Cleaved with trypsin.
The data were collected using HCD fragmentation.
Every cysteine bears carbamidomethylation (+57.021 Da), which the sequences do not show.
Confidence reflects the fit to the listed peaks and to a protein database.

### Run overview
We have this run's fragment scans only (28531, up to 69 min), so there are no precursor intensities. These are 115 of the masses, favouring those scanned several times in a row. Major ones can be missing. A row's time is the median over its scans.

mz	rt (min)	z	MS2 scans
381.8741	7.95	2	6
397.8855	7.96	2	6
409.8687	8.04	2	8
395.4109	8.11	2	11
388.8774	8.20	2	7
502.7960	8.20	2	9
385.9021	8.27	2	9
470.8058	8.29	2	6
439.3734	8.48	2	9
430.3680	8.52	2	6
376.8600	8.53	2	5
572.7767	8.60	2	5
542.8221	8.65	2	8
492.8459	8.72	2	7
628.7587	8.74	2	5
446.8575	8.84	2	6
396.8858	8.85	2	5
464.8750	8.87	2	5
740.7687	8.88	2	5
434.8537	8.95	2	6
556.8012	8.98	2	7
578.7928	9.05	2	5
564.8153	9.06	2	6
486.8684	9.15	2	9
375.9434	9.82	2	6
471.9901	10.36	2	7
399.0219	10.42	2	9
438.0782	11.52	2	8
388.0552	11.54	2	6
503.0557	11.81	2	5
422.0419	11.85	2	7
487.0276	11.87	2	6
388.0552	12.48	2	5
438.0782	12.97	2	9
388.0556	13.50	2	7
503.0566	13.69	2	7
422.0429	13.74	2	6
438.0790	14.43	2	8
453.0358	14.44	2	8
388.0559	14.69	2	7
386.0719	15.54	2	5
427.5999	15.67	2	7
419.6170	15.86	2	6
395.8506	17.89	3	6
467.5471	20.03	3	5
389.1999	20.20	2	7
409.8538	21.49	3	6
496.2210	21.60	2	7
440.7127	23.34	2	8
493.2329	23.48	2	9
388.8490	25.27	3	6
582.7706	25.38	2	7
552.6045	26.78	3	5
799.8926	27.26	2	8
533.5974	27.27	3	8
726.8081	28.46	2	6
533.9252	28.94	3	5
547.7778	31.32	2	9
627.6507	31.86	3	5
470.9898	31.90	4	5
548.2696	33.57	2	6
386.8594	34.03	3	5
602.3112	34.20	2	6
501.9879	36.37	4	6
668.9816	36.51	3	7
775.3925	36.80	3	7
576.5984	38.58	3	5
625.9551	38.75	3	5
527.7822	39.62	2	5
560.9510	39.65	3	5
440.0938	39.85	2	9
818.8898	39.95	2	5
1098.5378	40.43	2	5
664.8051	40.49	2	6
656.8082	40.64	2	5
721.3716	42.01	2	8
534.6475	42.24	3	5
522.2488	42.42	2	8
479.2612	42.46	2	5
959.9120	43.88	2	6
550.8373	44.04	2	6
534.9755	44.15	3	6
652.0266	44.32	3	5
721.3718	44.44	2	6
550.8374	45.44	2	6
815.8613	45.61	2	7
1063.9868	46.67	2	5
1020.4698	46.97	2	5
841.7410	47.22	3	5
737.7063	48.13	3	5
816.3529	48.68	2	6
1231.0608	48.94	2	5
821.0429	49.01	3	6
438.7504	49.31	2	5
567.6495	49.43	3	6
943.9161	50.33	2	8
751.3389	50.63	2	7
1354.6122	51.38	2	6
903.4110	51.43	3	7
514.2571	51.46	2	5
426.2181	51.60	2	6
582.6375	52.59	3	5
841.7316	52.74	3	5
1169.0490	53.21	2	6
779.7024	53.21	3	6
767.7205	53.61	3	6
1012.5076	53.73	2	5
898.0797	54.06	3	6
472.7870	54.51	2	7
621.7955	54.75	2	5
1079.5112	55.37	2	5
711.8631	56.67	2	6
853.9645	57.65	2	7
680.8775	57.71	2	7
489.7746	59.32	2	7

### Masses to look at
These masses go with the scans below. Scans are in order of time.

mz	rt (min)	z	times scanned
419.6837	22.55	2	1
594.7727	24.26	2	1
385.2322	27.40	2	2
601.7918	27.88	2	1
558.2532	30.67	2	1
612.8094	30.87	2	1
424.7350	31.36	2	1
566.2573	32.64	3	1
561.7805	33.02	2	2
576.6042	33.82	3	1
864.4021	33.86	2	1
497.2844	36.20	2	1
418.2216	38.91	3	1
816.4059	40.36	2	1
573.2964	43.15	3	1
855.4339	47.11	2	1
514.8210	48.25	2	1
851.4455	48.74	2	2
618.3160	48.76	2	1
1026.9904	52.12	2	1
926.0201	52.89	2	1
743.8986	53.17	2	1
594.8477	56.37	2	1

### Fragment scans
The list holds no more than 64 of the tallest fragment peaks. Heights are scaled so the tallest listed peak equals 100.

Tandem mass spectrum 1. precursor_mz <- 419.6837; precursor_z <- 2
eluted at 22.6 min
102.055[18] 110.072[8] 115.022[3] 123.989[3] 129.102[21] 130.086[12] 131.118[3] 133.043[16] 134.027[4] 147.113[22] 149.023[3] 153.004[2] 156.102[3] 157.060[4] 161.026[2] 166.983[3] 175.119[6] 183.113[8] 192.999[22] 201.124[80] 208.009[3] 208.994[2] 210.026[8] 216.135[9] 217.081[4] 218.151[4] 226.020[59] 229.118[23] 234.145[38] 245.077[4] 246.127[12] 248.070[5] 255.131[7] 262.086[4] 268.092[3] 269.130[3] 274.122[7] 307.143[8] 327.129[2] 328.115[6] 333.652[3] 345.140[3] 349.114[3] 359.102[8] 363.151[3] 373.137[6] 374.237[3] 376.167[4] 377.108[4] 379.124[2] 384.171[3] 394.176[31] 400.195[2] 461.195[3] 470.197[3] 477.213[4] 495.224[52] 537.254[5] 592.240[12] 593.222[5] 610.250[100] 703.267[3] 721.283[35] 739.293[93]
Ranked matches: {"VEDTCSK": "high, 99%"}
Explained peaks: 102.055 is imm(E), 129.102 is y1-H2O, 130.086 is y1-NH3, 133.043 is imm(C(cam)), 147.113 is y1, 201.124 is a2, 216.135 is y2-H2O, 217.081 is int. DT, 229.118 is b2, 234.145 is y2, 245.077 is int. ED, 248.070 is int. CS, 262.086 is int. TC, 376.167 is y3-H2O, 394.176 is y3, 477.213 is y4-H2O, 495.224 is y4, 592.240 is y5-H2O, 593.222 is y5-NH3, 610.250 is y5, 721.283 is y6-H2O, 739.293 is y6

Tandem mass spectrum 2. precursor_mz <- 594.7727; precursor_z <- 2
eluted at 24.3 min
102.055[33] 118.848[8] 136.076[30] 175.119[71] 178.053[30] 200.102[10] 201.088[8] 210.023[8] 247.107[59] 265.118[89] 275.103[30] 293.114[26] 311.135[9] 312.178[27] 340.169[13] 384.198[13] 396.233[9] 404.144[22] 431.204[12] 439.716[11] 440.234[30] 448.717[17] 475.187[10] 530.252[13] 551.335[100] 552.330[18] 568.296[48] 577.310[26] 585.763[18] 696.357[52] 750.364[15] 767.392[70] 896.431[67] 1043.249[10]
Ranked matches: {"EYEAQQQHR": "high, 99%"}
Explained peaks: 102.055 is a1, 136.076 is imm(Y), 175.119 is y1, 200.102 is int. AQ, 201.088 is int. EA, 265.118 is a2, 275.103 is b2-H2O, 293.114 is b2, 312.178 is y2, 340.169 is y5-NH3²⁺, 384.198 is y6²⁺, 404.144 is b3-H2O, 439.716 is y7-H2O²⁺, 440.234 is y3, 448.717 is y7²⁺, 475.187 is b4-H2O, 530.252 is y8²⁺, 568.296 is y4, 585.763 is precursor-H2O²⁺, 696.357 is y5, 750.364 is y6-NH3, 767.392 is y6, 896.431 is y7

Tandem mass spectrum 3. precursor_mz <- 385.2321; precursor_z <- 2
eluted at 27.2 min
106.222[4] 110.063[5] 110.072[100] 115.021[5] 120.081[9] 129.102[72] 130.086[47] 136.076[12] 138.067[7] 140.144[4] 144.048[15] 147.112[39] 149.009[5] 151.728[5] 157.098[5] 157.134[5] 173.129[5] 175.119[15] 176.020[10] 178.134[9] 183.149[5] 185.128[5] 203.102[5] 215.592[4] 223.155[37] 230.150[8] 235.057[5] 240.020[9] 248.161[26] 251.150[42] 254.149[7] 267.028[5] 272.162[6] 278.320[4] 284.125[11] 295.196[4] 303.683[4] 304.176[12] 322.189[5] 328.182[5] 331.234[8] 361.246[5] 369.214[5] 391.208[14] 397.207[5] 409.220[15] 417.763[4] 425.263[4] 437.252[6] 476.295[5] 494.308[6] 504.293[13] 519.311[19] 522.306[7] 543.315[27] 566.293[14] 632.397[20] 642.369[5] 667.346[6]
Ranked matches: {"HLASLTK": "high, 99%"}
Explained peaks: 110.072 is imm(H), 129.102 is y1-H2O, 130.086 is y1-NH3, 147.112 is y1, 157.134 is int. LA-CO, 185.128 is int. LA, 223.155 is a2, 230.150 is y2-H2O, 248.161 is y2, 251.150 is b2, 254.149 is int. LAS-H2O, 272.162 is int. LAS, 304.176 is b3-H2O, 322.189 is b3, 361.246 is y3, 391.208 is b4-H2O, 409.220 is b4, 494.308 is a5, 504.293 is b5-H2O, 519.311 is y5, 522.306 is b5, 632.397 is y6

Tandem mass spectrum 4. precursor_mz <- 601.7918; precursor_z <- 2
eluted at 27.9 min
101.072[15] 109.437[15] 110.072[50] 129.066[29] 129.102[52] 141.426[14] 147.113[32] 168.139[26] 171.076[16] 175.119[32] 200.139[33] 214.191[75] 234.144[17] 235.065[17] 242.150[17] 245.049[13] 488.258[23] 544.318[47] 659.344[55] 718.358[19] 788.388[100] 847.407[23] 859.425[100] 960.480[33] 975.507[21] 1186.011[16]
Ranked matches: {"GANTAEDQQLR": "high, 99%"}
Explained peaks: 101.072 is a2, 129.066 is b2, 175.119 is y1, 242.150 is int. QL, 544.318 is y4, 659.344 is y5, 788.388 is y6, 859.425 is y7, 960.480 is y8

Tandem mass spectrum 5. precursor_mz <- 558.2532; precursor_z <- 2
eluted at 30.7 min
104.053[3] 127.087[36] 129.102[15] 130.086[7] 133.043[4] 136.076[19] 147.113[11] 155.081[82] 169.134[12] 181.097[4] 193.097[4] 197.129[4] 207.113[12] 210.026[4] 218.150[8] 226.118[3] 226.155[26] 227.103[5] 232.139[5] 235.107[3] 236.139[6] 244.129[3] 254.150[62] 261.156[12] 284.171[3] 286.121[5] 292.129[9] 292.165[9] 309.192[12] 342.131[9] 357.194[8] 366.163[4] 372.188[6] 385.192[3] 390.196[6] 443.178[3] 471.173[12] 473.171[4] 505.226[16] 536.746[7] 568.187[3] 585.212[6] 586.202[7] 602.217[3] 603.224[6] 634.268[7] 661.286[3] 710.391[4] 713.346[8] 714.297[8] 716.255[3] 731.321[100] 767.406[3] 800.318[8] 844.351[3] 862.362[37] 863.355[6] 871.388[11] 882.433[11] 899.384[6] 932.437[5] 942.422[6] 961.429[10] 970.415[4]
Ranked matches: {"GPVMPEDENK": "high, 99%"}
Explained peaks: 104.053 is imm(M), 127.087 is a2, 129.102 is y1-H2O, 130.086 is y1-NH3, 147.113 is y1, 155.081 is b2, 169.134 is int. PV-CO, 197.129 is int. PV, 226.155 is a3, 227.103 is int. PE, 236.139 is b3-H2O, 244.129 is y2-NH3, 254.150 is b3, 261.156 is y2, 342.131 is int. PED, 357.194 is a4, 366.163 is y6²⁺, 372.188 is y3-H2O, 385.192 is b4, 390.196 is y3, 471.173 is int. PEDE, 473.171 is int. MPED, 505.226 is y4, 585.212 is int. PEDEN, 634.268 is y5, 714.297 is y6-NH3, 731.321 is y6, 844.351 is y7-H2O, 862.362 is y7, 961.429 is y8

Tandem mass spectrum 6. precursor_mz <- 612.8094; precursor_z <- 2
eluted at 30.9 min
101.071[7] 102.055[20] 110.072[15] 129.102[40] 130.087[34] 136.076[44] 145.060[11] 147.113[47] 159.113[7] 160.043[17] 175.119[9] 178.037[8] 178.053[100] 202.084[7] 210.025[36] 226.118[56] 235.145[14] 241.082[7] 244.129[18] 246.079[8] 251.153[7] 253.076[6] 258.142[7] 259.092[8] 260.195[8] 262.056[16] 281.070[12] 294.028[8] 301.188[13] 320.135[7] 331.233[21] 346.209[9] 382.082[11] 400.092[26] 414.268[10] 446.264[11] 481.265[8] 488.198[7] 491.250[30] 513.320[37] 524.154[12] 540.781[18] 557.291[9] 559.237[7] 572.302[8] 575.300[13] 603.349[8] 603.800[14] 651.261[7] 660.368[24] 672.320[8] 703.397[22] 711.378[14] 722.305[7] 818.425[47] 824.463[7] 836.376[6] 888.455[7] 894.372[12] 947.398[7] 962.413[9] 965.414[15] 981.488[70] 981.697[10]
Ranked matches: {"GSVYDKEDALK": "high, 99%"}
Explained peaks: 102.055 is imm(E), 129.102 is y1-H2O, 130.087 is y1-NH3, 136.076 is imm(Y), 145.060 is b2, 147.113 is y1, 226.118 is b3-H2O, 244.129 is b3, 258.142 is int. KE, 260.195 is y2, 331.233 is y3, 446.264 is y4, 488.198 is int. DKED, 491.250 is y8²⁺, 540.781 is y9²⁺, 557.291 is y5-H2O, 575.300 is y5, 603.800 is precursor-H2O²⁺, 703.397 is y6, 818.425 is y7, 894.372 is b8, 947.398 is b9-H2O, 965.414 is b9, 981.488 is y8

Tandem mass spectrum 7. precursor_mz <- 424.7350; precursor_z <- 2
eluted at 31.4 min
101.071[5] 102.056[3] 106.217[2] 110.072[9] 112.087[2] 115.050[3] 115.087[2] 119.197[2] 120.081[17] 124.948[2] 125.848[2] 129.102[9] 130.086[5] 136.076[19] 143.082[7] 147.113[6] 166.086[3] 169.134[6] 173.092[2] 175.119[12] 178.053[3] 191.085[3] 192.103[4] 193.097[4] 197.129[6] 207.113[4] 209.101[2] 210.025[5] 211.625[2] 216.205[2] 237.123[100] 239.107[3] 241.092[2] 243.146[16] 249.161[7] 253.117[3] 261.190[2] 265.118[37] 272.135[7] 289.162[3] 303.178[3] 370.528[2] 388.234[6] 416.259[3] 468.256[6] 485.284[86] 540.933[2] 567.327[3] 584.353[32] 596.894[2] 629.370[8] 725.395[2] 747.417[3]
Ranked matches: {"TYVPVNR": "high, 99%"}
Explained peaks: 112.087 is imm(R-NH3), 136.076 is imm(Y), 169.134 is int. VP-CO, 175.119 is y1, 197.129 is int. VP, 237.123 is a2, 243.146 is y4²⁺, 265.118 is b2, 272.135 is y2-NH3, 289.162 is y2, 388.234 is y3, 468.256 is y4-NH3, 485.284 is y4, 567.327 is y5-NH3, 584.353 is y5, 747.417 is y6

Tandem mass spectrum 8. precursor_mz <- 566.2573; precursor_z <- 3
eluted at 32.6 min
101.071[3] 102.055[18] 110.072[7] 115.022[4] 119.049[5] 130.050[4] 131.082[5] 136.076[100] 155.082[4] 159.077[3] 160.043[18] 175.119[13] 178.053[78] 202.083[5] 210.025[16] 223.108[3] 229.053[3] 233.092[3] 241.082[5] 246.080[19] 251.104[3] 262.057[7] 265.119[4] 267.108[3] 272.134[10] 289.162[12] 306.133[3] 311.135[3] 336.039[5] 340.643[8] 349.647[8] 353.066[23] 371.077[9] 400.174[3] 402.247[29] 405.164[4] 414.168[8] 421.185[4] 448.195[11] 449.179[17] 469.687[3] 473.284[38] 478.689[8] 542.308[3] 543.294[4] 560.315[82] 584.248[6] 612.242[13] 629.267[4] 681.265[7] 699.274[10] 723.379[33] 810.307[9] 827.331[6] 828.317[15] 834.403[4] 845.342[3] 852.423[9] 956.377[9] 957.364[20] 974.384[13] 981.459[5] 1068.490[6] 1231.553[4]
Ranked matches: {"QAEHYSEEYSAINR": "high, 99%"}
Explained peaks: 101.071 is a1, 102.055 is imm(E), 110.072 is imm(H), 131.082 is int. SA-CO, 136.076 is imm(Y), 159.077 is int. SA, 175.119 is y1, 223.108 is int. YS-CO, 233.092 is int. YS-H2O, 251.104 is int. YS, 267.108 is int. EH, 272.134 is y2-NH3, 289.162 is y2, 306.133 is b5-H2O²⁺, 311.135 is b3-H2O, 349.647 is b6-H2O²⁺, 402.247 is y3, 414.168 is b7-H2O²⁺, 448.195 is b4-H2O, 449.179 is b4-NH3, 473.284 is y4, 478.689 is b8-H2O²⁺, 542.308 is y5-H2O, 543.294 is y5-NH3, 560.315 is y5, 612.242 is b5-NH3, 629.267 is b5, 699.274 is b6-NH3, 723.379 is y6, 827.331 is b7-H2O, 828.317 is b7-NH3, 845.342 is b7, 852.423 is y7, 956.377 is b8-H2O, 957.364 is b8-NH3, 974.384 is b8, 981.459 is y8, 1068.490 is y9, 1231.553 is y10

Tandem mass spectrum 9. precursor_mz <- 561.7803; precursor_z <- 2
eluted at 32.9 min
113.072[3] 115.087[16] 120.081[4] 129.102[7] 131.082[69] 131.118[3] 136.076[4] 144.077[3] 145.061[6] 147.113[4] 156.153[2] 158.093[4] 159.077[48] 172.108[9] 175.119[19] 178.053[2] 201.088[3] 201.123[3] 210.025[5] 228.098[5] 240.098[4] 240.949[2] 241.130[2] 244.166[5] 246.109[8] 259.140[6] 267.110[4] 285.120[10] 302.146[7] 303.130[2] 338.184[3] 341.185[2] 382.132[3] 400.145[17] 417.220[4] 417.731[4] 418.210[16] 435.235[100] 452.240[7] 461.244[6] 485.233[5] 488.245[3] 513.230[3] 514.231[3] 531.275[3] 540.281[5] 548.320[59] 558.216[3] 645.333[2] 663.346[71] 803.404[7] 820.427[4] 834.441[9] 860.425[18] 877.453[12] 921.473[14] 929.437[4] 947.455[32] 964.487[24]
Ranked matches: {"SASGR(+0.98)DIPYR": "fairly high, 90%"}
Explained peaks: 131.082 is a2, 136.076 is imm(Y), 145.061 is int. SG, 158.093 is y1-NH3, 159.077 is b2, 175.119 is y1, 228.098 is b3-H2O, 246.109 is b3, 285.120 is b4-H2O, 302.146 is int. SGR(+0.98), 303.130 is b4, 338.184 is y2, 418.210 is y3-NH3, 435.235 is y3, 548.320 is y4, 558.216 is b6-NH3, 645.333 is y5-H2O, 663.346 is y5, 803.404 is y6-NH3, 820.427 is y6, 860.425 is y7-NH3, 877.453 is y7, 947.455 is y8-NH3, 964.487 is y8

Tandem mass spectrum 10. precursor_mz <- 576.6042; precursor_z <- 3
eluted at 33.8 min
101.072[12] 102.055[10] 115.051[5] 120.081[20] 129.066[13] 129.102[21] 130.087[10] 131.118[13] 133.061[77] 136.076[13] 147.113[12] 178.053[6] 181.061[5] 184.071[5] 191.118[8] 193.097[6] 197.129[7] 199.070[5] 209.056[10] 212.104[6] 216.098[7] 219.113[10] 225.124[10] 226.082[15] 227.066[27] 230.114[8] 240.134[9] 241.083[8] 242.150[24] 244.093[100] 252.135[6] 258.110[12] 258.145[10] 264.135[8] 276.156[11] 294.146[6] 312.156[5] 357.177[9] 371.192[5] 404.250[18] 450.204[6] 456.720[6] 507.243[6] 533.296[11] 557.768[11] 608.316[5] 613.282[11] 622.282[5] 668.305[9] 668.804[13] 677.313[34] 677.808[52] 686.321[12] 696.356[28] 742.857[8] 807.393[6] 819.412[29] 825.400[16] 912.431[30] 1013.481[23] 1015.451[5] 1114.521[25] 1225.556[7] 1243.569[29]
Ranked matches: {"DQIQETTSEYEKEK": "high, 99%"}
Explained peaks: 101.072 is imm(Q), 102.055 is imm(E), 129.102 is y1-H2O, 130.087 is y1-NH3, 136.076 is imm(Y), 147.113 is y1, 216.098 is a2, 226.082 is b2-H2O, 227.066 is b2-NH3, 230.114 is int. QE-CO, 242.150 is int. QI, 244.093 is b2, 258.110 is int. QE, 258.145 is y2-H2O, 276.156 is y2, 357.177 is b3, 371.192 is int. IQE, 404.250 is y3, 456.720 is y7²⁺, 507.243 is y8²⁺, 533.296 is y4, 557.768 is y9²⁺, 613.282 is y10-H2O²⁺, 677.313 is y11-H2O²⁺, 677.808 is y11-NH3²⁺, 686.321 is y11²⁺, 696.356 is y5, 742.857 is y12²⁺, 807.393 is y6-H2O, 825.400 is y6, 912.431 is y7, 1013.481 is y8, 1114.521 is y9, 1225.556 is y10-H2O, 1243.569 is y10

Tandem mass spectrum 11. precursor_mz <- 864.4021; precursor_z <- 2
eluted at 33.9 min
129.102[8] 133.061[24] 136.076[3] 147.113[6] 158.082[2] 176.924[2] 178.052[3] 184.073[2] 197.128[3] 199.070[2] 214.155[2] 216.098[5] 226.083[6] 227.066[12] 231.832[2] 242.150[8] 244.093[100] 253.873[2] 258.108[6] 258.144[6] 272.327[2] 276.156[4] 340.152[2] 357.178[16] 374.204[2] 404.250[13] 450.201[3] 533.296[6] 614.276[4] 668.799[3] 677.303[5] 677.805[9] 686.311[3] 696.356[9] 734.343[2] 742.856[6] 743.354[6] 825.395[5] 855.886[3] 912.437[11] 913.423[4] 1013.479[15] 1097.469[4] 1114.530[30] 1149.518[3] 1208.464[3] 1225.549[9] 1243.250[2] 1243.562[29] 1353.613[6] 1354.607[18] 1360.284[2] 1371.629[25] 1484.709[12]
The same neutral mass as scan 10, at another charge and at about the same time. Recurring here: that scan's y5, y6, y7, y8, y9, y10, y11²⁺ and y12²⁺.
Ranked matches: {"DQIQETTSEYEKEK": "high, 99%"}
Explained peaks: 129.102 is y1-H2O, 136.076 is imm(Y), 147.113 is y1, 214.155 is int. QI-CO, 216.098 is a2, 226.083 is b2-H2O, 227.066 is b2-NH3, 242.150 is int. QI, 244.093 is b2, 258.108 is int. QE, 258.144 is y2-H2O, 276.156 is y2, 340.152 is b3-NH3, 357.178 is b3, 404.250 is y3, 533.296 is y4, 614.276 is b5, 677.303 is y11-H2O²⁺, 677.805 is y11-NH3²⁺, 686.311 is y11²⁺, 696.356 is y5, 734.343 is y12-NH3²⁺, 742.856 is y12²⁺, 743.354 is y12²⁺ M+1, 825.395 is y6, 855.886 is precursor-NH3²⁺, 912.437 is y7, 1013.479 is y8, 1114.530 is y9, 1225.549 is y10-H2O, 1243.562 is y10, 1353.613 is y11-H2O, 1354.607 is y11-NH3, 1371.629 is y11, 1484.709 is y12

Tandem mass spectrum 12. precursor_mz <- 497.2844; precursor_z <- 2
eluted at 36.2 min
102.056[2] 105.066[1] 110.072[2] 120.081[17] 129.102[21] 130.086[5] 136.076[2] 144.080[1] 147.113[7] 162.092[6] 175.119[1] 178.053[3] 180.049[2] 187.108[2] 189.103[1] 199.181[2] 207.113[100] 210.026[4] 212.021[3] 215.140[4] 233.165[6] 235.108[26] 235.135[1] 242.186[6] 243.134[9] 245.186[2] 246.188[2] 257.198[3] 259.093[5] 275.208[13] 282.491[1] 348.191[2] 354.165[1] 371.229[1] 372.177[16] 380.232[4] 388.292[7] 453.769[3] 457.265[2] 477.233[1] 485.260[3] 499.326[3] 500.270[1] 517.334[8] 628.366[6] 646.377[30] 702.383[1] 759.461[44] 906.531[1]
Ranked matches: {"SFIEEIKK": "high, 99%"}
Explained peaks: 102.056 is imm(E), 120.081 is imm(F), 129.102 is y1-H2O, 130.086 is y1-NH3, 147.113 is y1, 207.113 is a2, 215.140 is int. IE-CO, 235.108 is b2, 242.186 is int. IK, 243.134 is int. IE, 257.198 is y2-H2O, 259.093 is int. EE, 275.208 is y2, 348.191 is b3, 354.165 is int. IEE-H2O, 371.229 is y6-H2O²⁺, 372.177 is int. IEE, 380.232 is y6²⁺, 388.292 is y3, 453.769 is y7²⁺, 477.233 is b4, 485.260 is int. IEEI, 499.326 is y4-H2O, 500.270 is int. EEIK, 517.334 is y4, 628.366 is y5-H2O, 646.377 is y5, 759.461 is y6, 906.531 is y7

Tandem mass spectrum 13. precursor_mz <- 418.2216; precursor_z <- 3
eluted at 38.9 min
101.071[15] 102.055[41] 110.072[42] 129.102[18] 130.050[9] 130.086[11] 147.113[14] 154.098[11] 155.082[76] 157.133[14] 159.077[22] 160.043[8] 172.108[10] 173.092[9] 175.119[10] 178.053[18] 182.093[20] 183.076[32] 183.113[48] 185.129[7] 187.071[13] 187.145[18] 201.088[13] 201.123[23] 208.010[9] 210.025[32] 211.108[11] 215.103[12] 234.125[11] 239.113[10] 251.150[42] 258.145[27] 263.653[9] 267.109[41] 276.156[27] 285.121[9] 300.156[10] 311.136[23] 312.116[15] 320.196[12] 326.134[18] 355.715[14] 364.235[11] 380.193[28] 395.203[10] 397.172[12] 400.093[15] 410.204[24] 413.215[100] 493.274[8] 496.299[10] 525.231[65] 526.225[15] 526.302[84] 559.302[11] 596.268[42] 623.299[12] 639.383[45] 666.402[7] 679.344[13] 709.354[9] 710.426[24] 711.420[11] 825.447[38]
Ranked matches: {"QAEVDALLHEK": "high, 99%"}
Explained peaks: 101.071 is a1, 102.055 is imm(E), 110.072 is imm(H), 129.102 is y1-H2O, 130.086 is y1-NH3, 147.113 is y1, 157.133 is int. AL-CO, 159.077 is int. DA-CO, 172.108 is a2, 173.092 is int. AE-CO, 182.093 is b2-H2O, 183.076 is b2-NH3, 185.129 is int. AL, 187.071 is int. DA, 201.088 is int. AE, 215.103 is int. VD, 239.113 is int. HE-CO, 251.150 is int. LH, 258.145 is y2-H2O, 263.653 is y4²⁺, 267.109 is int. HE, 276.156 is y2, 300.156 is int. AEV, 311.136 is b3-H2O, 312.116 is b3-NH3, 320.196 is y5²⁺, 355.715 is y6²⁺, 364.235 is int. LLH, 380.193 is int. LHE, 395.203 is y3-H2O, 410.204 is b4-H2O, 413.215 is y3, 525.231 is b5-H2O, 526.302 is y4, 596.268 is b6-H2O, 639.383 is y5, 709.354 is b7-H2O, 710.426 is y6, 825.447 is y7

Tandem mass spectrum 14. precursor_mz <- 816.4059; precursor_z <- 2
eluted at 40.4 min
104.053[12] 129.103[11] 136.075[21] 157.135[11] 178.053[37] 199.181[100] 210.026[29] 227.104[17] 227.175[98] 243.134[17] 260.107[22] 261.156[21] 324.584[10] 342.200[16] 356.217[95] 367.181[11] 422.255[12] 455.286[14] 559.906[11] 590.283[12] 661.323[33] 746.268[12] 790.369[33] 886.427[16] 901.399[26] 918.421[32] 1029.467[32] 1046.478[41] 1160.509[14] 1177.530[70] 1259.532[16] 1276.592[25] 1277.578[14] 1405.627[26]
Ranked matches: {"ILEVMQQEANNTNK": "high, 99%"}
Explained peaks: 104.053 is imm(M), 129.103 is y1-H2O, 199.181 is a2, 227.175 is b2, 243.134 is int. LE, 260.107 is int. MQ, 261.156 is y2, 342.200 is int. LEV, 356.217 is b3, 455.286 is b4, 590.283 is y5, 661.323 is y6, 790.369 is y7, 901.399 is y8-NH3, 918.421 is y8, 1029.467 is y9-NH3, 1046.478 is y9, 1160.509 is y10-NH3, 1177.530 is y10, 1276.592 is y11, 1405.627 is y12

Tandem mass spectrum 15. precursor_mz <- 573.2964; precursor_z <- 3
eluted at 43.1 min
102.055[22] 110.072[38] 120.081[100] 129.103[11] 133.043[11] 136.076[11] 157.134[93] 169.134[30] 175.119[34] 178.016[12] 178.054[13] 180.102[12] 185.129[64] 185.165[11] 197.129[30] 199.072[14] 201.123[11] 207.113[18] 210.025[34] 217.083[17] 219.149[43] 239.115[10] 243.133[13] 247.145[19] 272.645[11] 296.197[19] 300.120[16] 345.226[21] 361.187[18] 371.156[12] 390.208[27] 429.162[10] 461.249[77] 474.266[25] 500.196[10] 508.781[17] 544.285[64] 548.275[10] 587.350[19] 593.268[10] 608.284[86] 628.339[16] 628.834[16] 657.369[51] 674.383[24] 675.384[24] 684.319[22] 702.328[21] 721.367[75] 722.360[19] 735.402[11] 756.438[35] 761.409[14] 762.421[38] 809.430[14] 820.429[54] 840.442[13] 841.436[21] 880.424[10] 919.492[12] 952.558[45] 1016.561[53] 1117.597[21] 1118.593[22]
Ranked matches: {"ALESETAPVVIM(+15.99)ATNR": "high, 99%"}
Explained peaks: 102.055 is imm(E), 157.134 is a2, 175.119 is y1, 185.129 is b2, 296.197 is int. PVV, 361.187 is y6²⁺, 390.208 is y3, 461.249 is y4, 508.781 is y9²⁺, 544.285 is y5-CH4SO, 608.284 is y5, 657.369 is y6-CH4SO, 684.319 is b7-H2O, 702.328 is b7, 721.367 is y6, 756.438 is y7-CH4SO, 820.429 is y7, 919.492 is y8, 952.558 is y9-CH4SO, 1016.561 is y9
Likely also present: VFITHGGQLSSLEAVR/3 at m/z 571.98, with 247.145 is b2, 345.226 is y3, 474.266 is y4, 587.350 is y5, 674.383 is y6, 840.442 is b8

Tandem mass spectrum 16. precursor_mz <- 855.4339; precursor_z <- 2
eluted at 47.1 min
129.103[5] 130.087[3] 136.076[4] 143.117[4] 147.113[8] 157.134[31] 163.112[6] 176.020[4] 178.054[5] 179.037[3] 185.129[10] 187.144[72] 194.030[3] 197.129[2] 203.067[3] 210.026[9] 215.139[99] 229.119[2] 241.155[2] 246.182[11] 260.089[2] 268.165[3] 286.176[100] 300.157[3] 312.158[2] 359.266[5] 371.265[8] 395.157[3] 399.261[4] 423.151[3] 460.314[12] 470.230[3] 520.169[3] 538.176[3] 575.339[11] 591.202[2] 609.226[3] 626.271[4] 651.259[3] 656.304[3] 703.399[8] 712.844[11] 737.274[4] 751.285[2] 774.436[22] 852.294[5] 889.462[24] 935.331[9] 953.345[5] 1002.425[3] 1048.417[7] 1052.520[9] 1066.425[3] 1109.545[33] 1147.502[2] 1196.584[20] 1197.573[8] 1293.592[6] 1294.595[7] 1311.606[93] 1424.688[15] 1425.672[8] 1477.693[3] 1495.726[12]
Ranked matches: {"TLAIN(+0.98)SGYDAQDTIVK": "high, 99%"}
Explained peaks: 129.103 is y1-H2O, 130.087 is y1-NH3, 136.076 is imm(Y), 147.113 is y1, 157.134 is int. LA-CO, 185.129 is int. LA, 187.144 is a2, 197.129 is b2-H2O, 203.067 is int. N(+0.98)S, 215.139 is b2, 229.119 is int. IN(+0.98), 246.182 is y2, 260.089 is int. N(+0.98)SG, 268.165 is b3-H2O, 286.176 is b3, 300.157 is int. AIN(+0.98), 359.266 is y3, 371.265 is a4, 399.261 is b4, 423.151 is int. N(+0.98)SGY, 460.314 is y4, 575.339 is y5, 656.304 is y12²⁺, 703.399 is y6, 712.844 is y13²⁺, 774.436 is y7, 889.462 is y8, 1052.520 is y9, 1109.545 is y10, 1196.584 is y11, 1293.592 is y12-H2O, 1294.595 is y12-H2O M+1, 1311.606 is y12, 1424.688 is y13, 1495.726 is y14

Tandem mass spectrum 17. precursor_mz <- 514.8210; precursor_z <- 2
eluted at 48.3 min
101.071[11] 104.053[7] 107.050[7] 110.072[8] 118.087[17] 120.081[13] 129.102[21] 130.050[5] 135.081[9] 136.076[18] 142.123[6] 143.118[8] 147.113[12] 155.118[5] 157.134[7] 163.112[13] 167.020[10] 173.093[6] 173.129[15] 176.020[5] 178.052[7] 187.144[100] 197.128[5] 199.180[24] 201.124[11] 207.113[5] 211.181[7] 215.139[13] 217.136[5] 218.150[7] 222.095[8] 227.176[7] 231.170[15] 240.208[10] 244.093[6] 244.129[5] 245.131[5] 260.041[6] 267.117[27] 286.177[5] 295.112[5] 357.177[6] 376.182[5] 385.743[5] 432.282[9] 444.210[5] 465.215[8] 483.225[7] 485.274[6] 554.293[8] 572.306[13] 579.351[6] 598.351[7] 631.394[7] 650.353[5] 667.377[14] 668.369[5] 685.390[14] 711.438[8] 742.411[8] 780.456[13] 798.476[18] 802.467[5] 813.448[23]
Ranked matches: {"LLKDQLSIV": "medium, 75%"}
Explained peaks: 101.071 is imm(Q), 118.087 is y1, 199.180 is a2, 227.176 is b2, 231.170 is y2, 598.351 is b5, 711.438 is b6, 780.456 is b7-H2O, 798.476 is b7, 802.467 is y7

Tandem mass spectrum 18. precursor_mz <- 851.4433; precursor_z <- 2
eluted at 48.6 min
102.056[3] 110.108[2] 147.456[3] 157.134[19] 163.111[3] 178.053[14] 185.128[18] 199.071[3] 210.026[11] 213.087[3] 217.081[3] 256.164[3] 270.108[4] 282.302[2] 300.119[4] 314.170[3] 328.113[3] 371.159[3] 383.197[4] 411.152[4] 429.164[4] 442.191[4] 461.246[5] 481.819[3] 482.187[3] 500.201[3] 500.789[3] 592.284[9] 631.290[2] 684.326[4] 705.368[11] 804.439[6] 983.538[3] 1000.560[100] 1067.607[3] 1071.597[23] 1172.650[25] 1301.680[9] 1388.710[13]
Relative to scan 15, the neutral mass is about 16.00 Da lighter. The peaks in common include scan 15's b2 and y4. Shifted by that mass, divided by the ion's charge: scan 15's y5 to 592.284, y6 to 705.368, y7 to 804.439, y9 to 1000.560, y9²⁺ to 500.789.
Ranked matches: {"ALESETAPVVIMATNR": "high, 99%"}
Explained peaks: 102.056 is imm(E), 157.134 is a2, 185.128 is b2, 199.071 is int. ES-H2O, 217.081 is int. ES, 314.170 is b3, 383.197 is b4-H2O, 461.246 is y4, 500.789 is y9²⁺, 592.284 is y5, 631.290 is b6, 684.326 is b7-H2O, 705.368 is y6, 804.439 is y7, 983.538 is y9-NH3, 1000.560 is y9, 1071.597 is y10, 1172.650 is y11, 1301.680 is y12, 1388.710 is y13

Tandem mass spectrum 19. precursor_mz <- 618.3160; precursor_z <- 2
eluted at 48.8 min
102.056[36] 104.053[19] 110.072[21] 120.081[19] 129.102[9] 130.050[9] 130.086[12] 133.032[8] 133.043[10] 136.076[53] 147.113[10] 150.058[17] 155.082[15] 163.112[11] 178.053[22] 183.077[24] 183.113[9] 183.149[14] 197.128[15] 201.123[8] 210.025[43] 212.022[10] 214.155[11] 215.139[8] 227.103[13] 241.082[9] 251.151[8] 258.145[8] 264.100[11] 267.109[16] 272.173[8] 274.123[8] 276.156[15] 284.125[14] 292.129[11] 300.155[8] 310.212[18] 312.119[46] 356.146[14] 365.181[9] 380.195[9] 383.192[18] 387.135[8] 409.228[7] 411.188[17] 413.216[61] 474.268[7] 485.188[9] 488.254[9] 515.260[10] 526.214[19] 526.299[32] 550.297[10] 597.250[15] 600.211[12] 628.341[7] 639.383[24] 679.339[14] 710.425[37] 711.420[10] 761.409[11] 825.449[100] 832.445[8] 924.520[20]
Relative to scan 13, this peptide measures about 17.03 Da lighter. Shared peaks include that scan's y1, y2, y3, y4, y5, y6 and y7.
Ranked matches: {"(-17.03)-QAEVDALLHEK": "high, 99%"}
Explained peaks: 102.056 is imm(E), 110.072 is imm(H), 129.102 is y1-H2O, 130.086 is y1-NH3, 147.113 is y1, 155.082 is a2, 183.077 is b2, 251.151 is int. LH, 258.145 is y2-H2O, 267.109 is int. HE, 276.156 is y2, 284.125 is a3, 300.155 is int. AEV, 312.119 is b3, 380.195 is int. LHE, 383.192 is a4, 411.188 is b4, 413.216 is y3, 526.214 is b5, 526.299 is y4, 597.250 is b6, 639.383 is y5, 710.425 is y6, 825.449 is y7, 924.520 is y8

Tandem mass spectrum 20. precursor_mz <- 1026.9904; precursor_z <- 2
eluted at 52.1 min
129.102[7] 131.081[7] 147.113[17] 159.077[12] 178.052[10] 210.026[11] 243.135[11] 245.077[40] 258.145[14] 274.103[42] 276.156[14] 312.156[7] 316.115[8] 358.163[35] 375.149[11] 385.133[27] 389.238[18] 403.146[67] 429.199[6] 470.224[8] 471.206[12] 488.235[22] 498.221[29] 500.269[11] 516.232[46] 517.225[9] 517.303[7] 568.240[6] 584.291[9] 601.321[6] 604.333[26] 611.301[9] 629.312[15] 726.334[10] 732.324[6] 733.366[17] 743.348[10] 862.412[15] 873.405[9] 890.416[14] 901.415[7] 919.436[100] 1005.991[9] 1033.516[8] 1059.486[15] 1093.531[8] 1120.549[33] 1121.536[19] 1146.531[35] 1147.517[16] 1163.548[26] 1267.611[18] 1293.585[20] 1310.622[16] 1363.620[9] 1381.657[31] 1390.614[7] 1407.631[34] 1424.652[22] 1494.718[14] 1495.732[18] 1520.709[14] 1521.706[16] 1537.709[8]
Ranked matches: {"SADELLNFSR(+0.98)GEESQLEK": "fairly high, 90%"}
Explained peaks: 129.102 is y1-H2O, 131.081 is a2, 147.113 is y1, 159.077 is b2, 243.135 is int. EL, 245.077 is int. DE, 258.145 is y2-H2O, 274.103 is b3, 276.156 is y2, 316.115 is int. ADE, 358.163 is int. DEL, 375.149 is a4, 385.133 is b4-H2O, 389.238 is y3, 403.146 is b4, 429.199 is int. ADEL, 488.235 is a5, 498.221 is b5-H2O, 500.269 is y4-NH3, 516.232 is b5, 517.303 is y4, 601.321 is a6, 604.333 is y5, 611.301 is b6-H2O, 629.312 is b6, 726.334 is b7-NH3, 733.366 is y6, 743.348 is b7, 862.412 is y7, 873.405 is b8-NH3, 890.416 is b8, 901.415 is y8-H2O, 919.436 is y8, 1059.486 is y9-NH3, 1146.531 is y10-NH3, 1163.548 is y10, 1293.585 is y11-NH3, 1310.622 is y11, 1407.631 is y12-NH3, 1424.652 is y12, 1520.709 is y13-NH3, 1521.706 is y13-NH3 M+1

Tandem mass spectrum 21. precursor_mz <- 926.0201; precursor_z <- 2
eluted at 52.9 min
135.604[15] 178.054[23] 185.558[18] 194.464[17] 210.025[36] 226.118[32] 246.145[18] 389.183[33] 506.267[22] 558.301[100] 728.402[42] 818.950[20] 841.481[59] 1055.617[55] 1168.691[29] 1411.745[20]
Ranked matches: {"LTPQDQLTIIAVPQASR": "fairly high, 90%"}
Explained peaks: 226.118 is int. PQ, 558.301 is y5, 728.402 is y7, 818.950 is y15²⁺, 841.481 is y8, 1055.617 is y10, 1168.691 is y11

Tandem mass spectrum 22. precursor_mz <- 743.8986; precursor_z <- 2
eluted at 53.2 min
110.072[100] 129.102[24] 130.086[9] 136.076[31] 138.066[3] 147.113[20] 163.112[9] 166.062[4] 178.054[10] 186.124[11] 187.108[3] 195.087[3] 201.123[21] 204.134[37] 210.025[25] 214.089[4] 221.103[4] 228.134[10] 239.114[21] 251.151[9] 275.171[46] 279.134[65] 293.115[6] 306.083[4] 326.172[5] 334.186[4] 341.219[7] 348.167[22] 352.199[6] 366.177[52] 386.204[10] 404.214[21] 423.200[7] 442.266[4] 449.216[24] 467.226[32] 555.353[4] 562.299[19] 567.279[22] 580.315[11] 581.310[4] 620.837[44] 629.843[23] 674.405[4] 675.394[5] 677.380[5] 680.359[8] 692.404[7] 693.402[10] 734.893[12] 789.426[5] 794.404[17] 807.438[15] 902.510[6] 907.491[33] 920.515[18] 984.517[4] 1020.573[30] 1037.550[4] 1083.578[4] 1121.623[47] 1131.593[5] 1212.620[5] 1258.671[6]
Ranked matches: {"DIHTILNLYEAGK": "high, 99%"}
Explained peaks: 110.072 is imm(H), 129.102 is y1-H2O, 130.086 is y1-NH3, 136.076 is imm(Y), 147.113 is y1, 186.124 is y2-H2O, 187.108 is y2-NH3, 201.123 is a2, 204.134 is y2, 221.103 is int. HT-H2O, 228.134 is int. LN, 239.114 is int. HT, 251.151 is int. IH, 275.171 is y3, 293.115 is int. YE, 334.186 is int. IHT-H2O, 341.219 is int. ILN, 348.167 is b3-H2O, 352.199 is int. IHT, 366.177 is b3, 386.204 is y4-H2O, 404.214 is y4, 442.266 is int. TILN, 449.216 is b4-H2O, 467.226 is b4, 562.299 is b5-H2O, 567.279 is y5, 580.315 is b5, 620.837 is y11-H2O²⁺, 629.843 is y11²⁺, 677.380 is y12-H2O²⁺, 680.359 is y6, 693.402 is b6, 734.893 is precursor-H2O²⁺, 789.426 is b7-H2O, 794.404 is y7, 807.438 is b7, 902.510 is b8-H2O, 907.491 is y8, 920.515 is b8, 1020.573 is y9, 1083.578 is b9, 1121.623 is y10, 1212.620 is b10, 1258.671 is y11

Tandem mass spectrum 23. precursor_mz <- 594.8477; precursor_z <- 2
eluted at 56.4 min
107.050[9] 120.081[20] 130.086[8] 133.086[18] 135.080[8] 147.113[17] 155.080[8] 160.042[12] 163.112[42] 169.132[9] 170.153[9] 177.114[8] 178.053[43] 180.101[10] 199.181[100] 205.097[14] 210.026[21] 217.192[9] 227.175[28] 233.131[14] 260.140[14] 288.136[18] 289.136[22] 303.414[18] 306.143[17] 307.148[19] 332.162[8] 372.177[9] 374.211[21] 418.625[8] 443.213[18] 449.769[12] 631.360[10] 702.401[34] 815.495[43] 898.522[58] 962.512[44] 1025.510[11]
Ranked matches: {"LIM(+15.99)LAEELLK": "high, 98%"}
Explained peaks: 130.086 is y1-NH3, 147.113 is y1, 199.181 is a2, 227.175 is b2, 332.162 is int. M(+15.99)LA, 372.177 is int. EEL, 374.211 is b3, 443.213 is int. LAEE, 631.360 is y5, 702.401 is y6, 815.495 is y7, 898.522 is y8-CH4SO, 962.512 is y8

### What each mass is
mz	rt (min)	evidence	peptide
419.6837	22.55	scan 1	VEDTCSK
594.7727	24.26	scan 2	EYEAQQQHR
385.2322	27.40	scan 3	HLASLTK
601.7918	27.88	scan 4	GANTAEDQQLR
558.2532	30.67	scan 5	GPVMPEDENK
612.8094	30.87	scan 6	GSVYDKEDALK
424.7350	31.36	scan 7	TYVPVNR
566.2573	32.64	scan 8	QAEHYSEEYSAINR
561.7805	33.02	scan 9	SASGR(+0.98)DIPYR
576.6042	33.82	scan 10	DQIQETTSEYEKEK
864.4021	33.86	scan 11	DQIQETTSEYEKEK
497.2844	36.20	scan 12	SFIEEIKK
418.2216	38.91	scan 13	QAEVDALLHEK
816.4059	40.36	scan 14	ILEVMQQEANNTNK
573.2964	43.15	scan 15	ALESETAPVVIM(+15.99)ATNR
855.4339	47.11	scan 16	TLAIN(+0.98)SGYDAQDTIVK
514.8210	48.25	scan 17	LLKDQLSIV (uncertain)
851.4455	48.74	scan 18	ALESETAPVVIMATNR
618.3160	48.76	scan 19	(-17.03)-QAEVDALLHEK
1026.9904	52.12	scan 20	SADELLNFSR(+0.98)GEESQLEK
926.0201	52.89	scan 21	LTPQDQLTIIAVPQASR
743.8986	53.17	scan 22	DIHTILNLYEAGK
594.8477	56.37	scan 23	LIM(+15.99)LAEELLK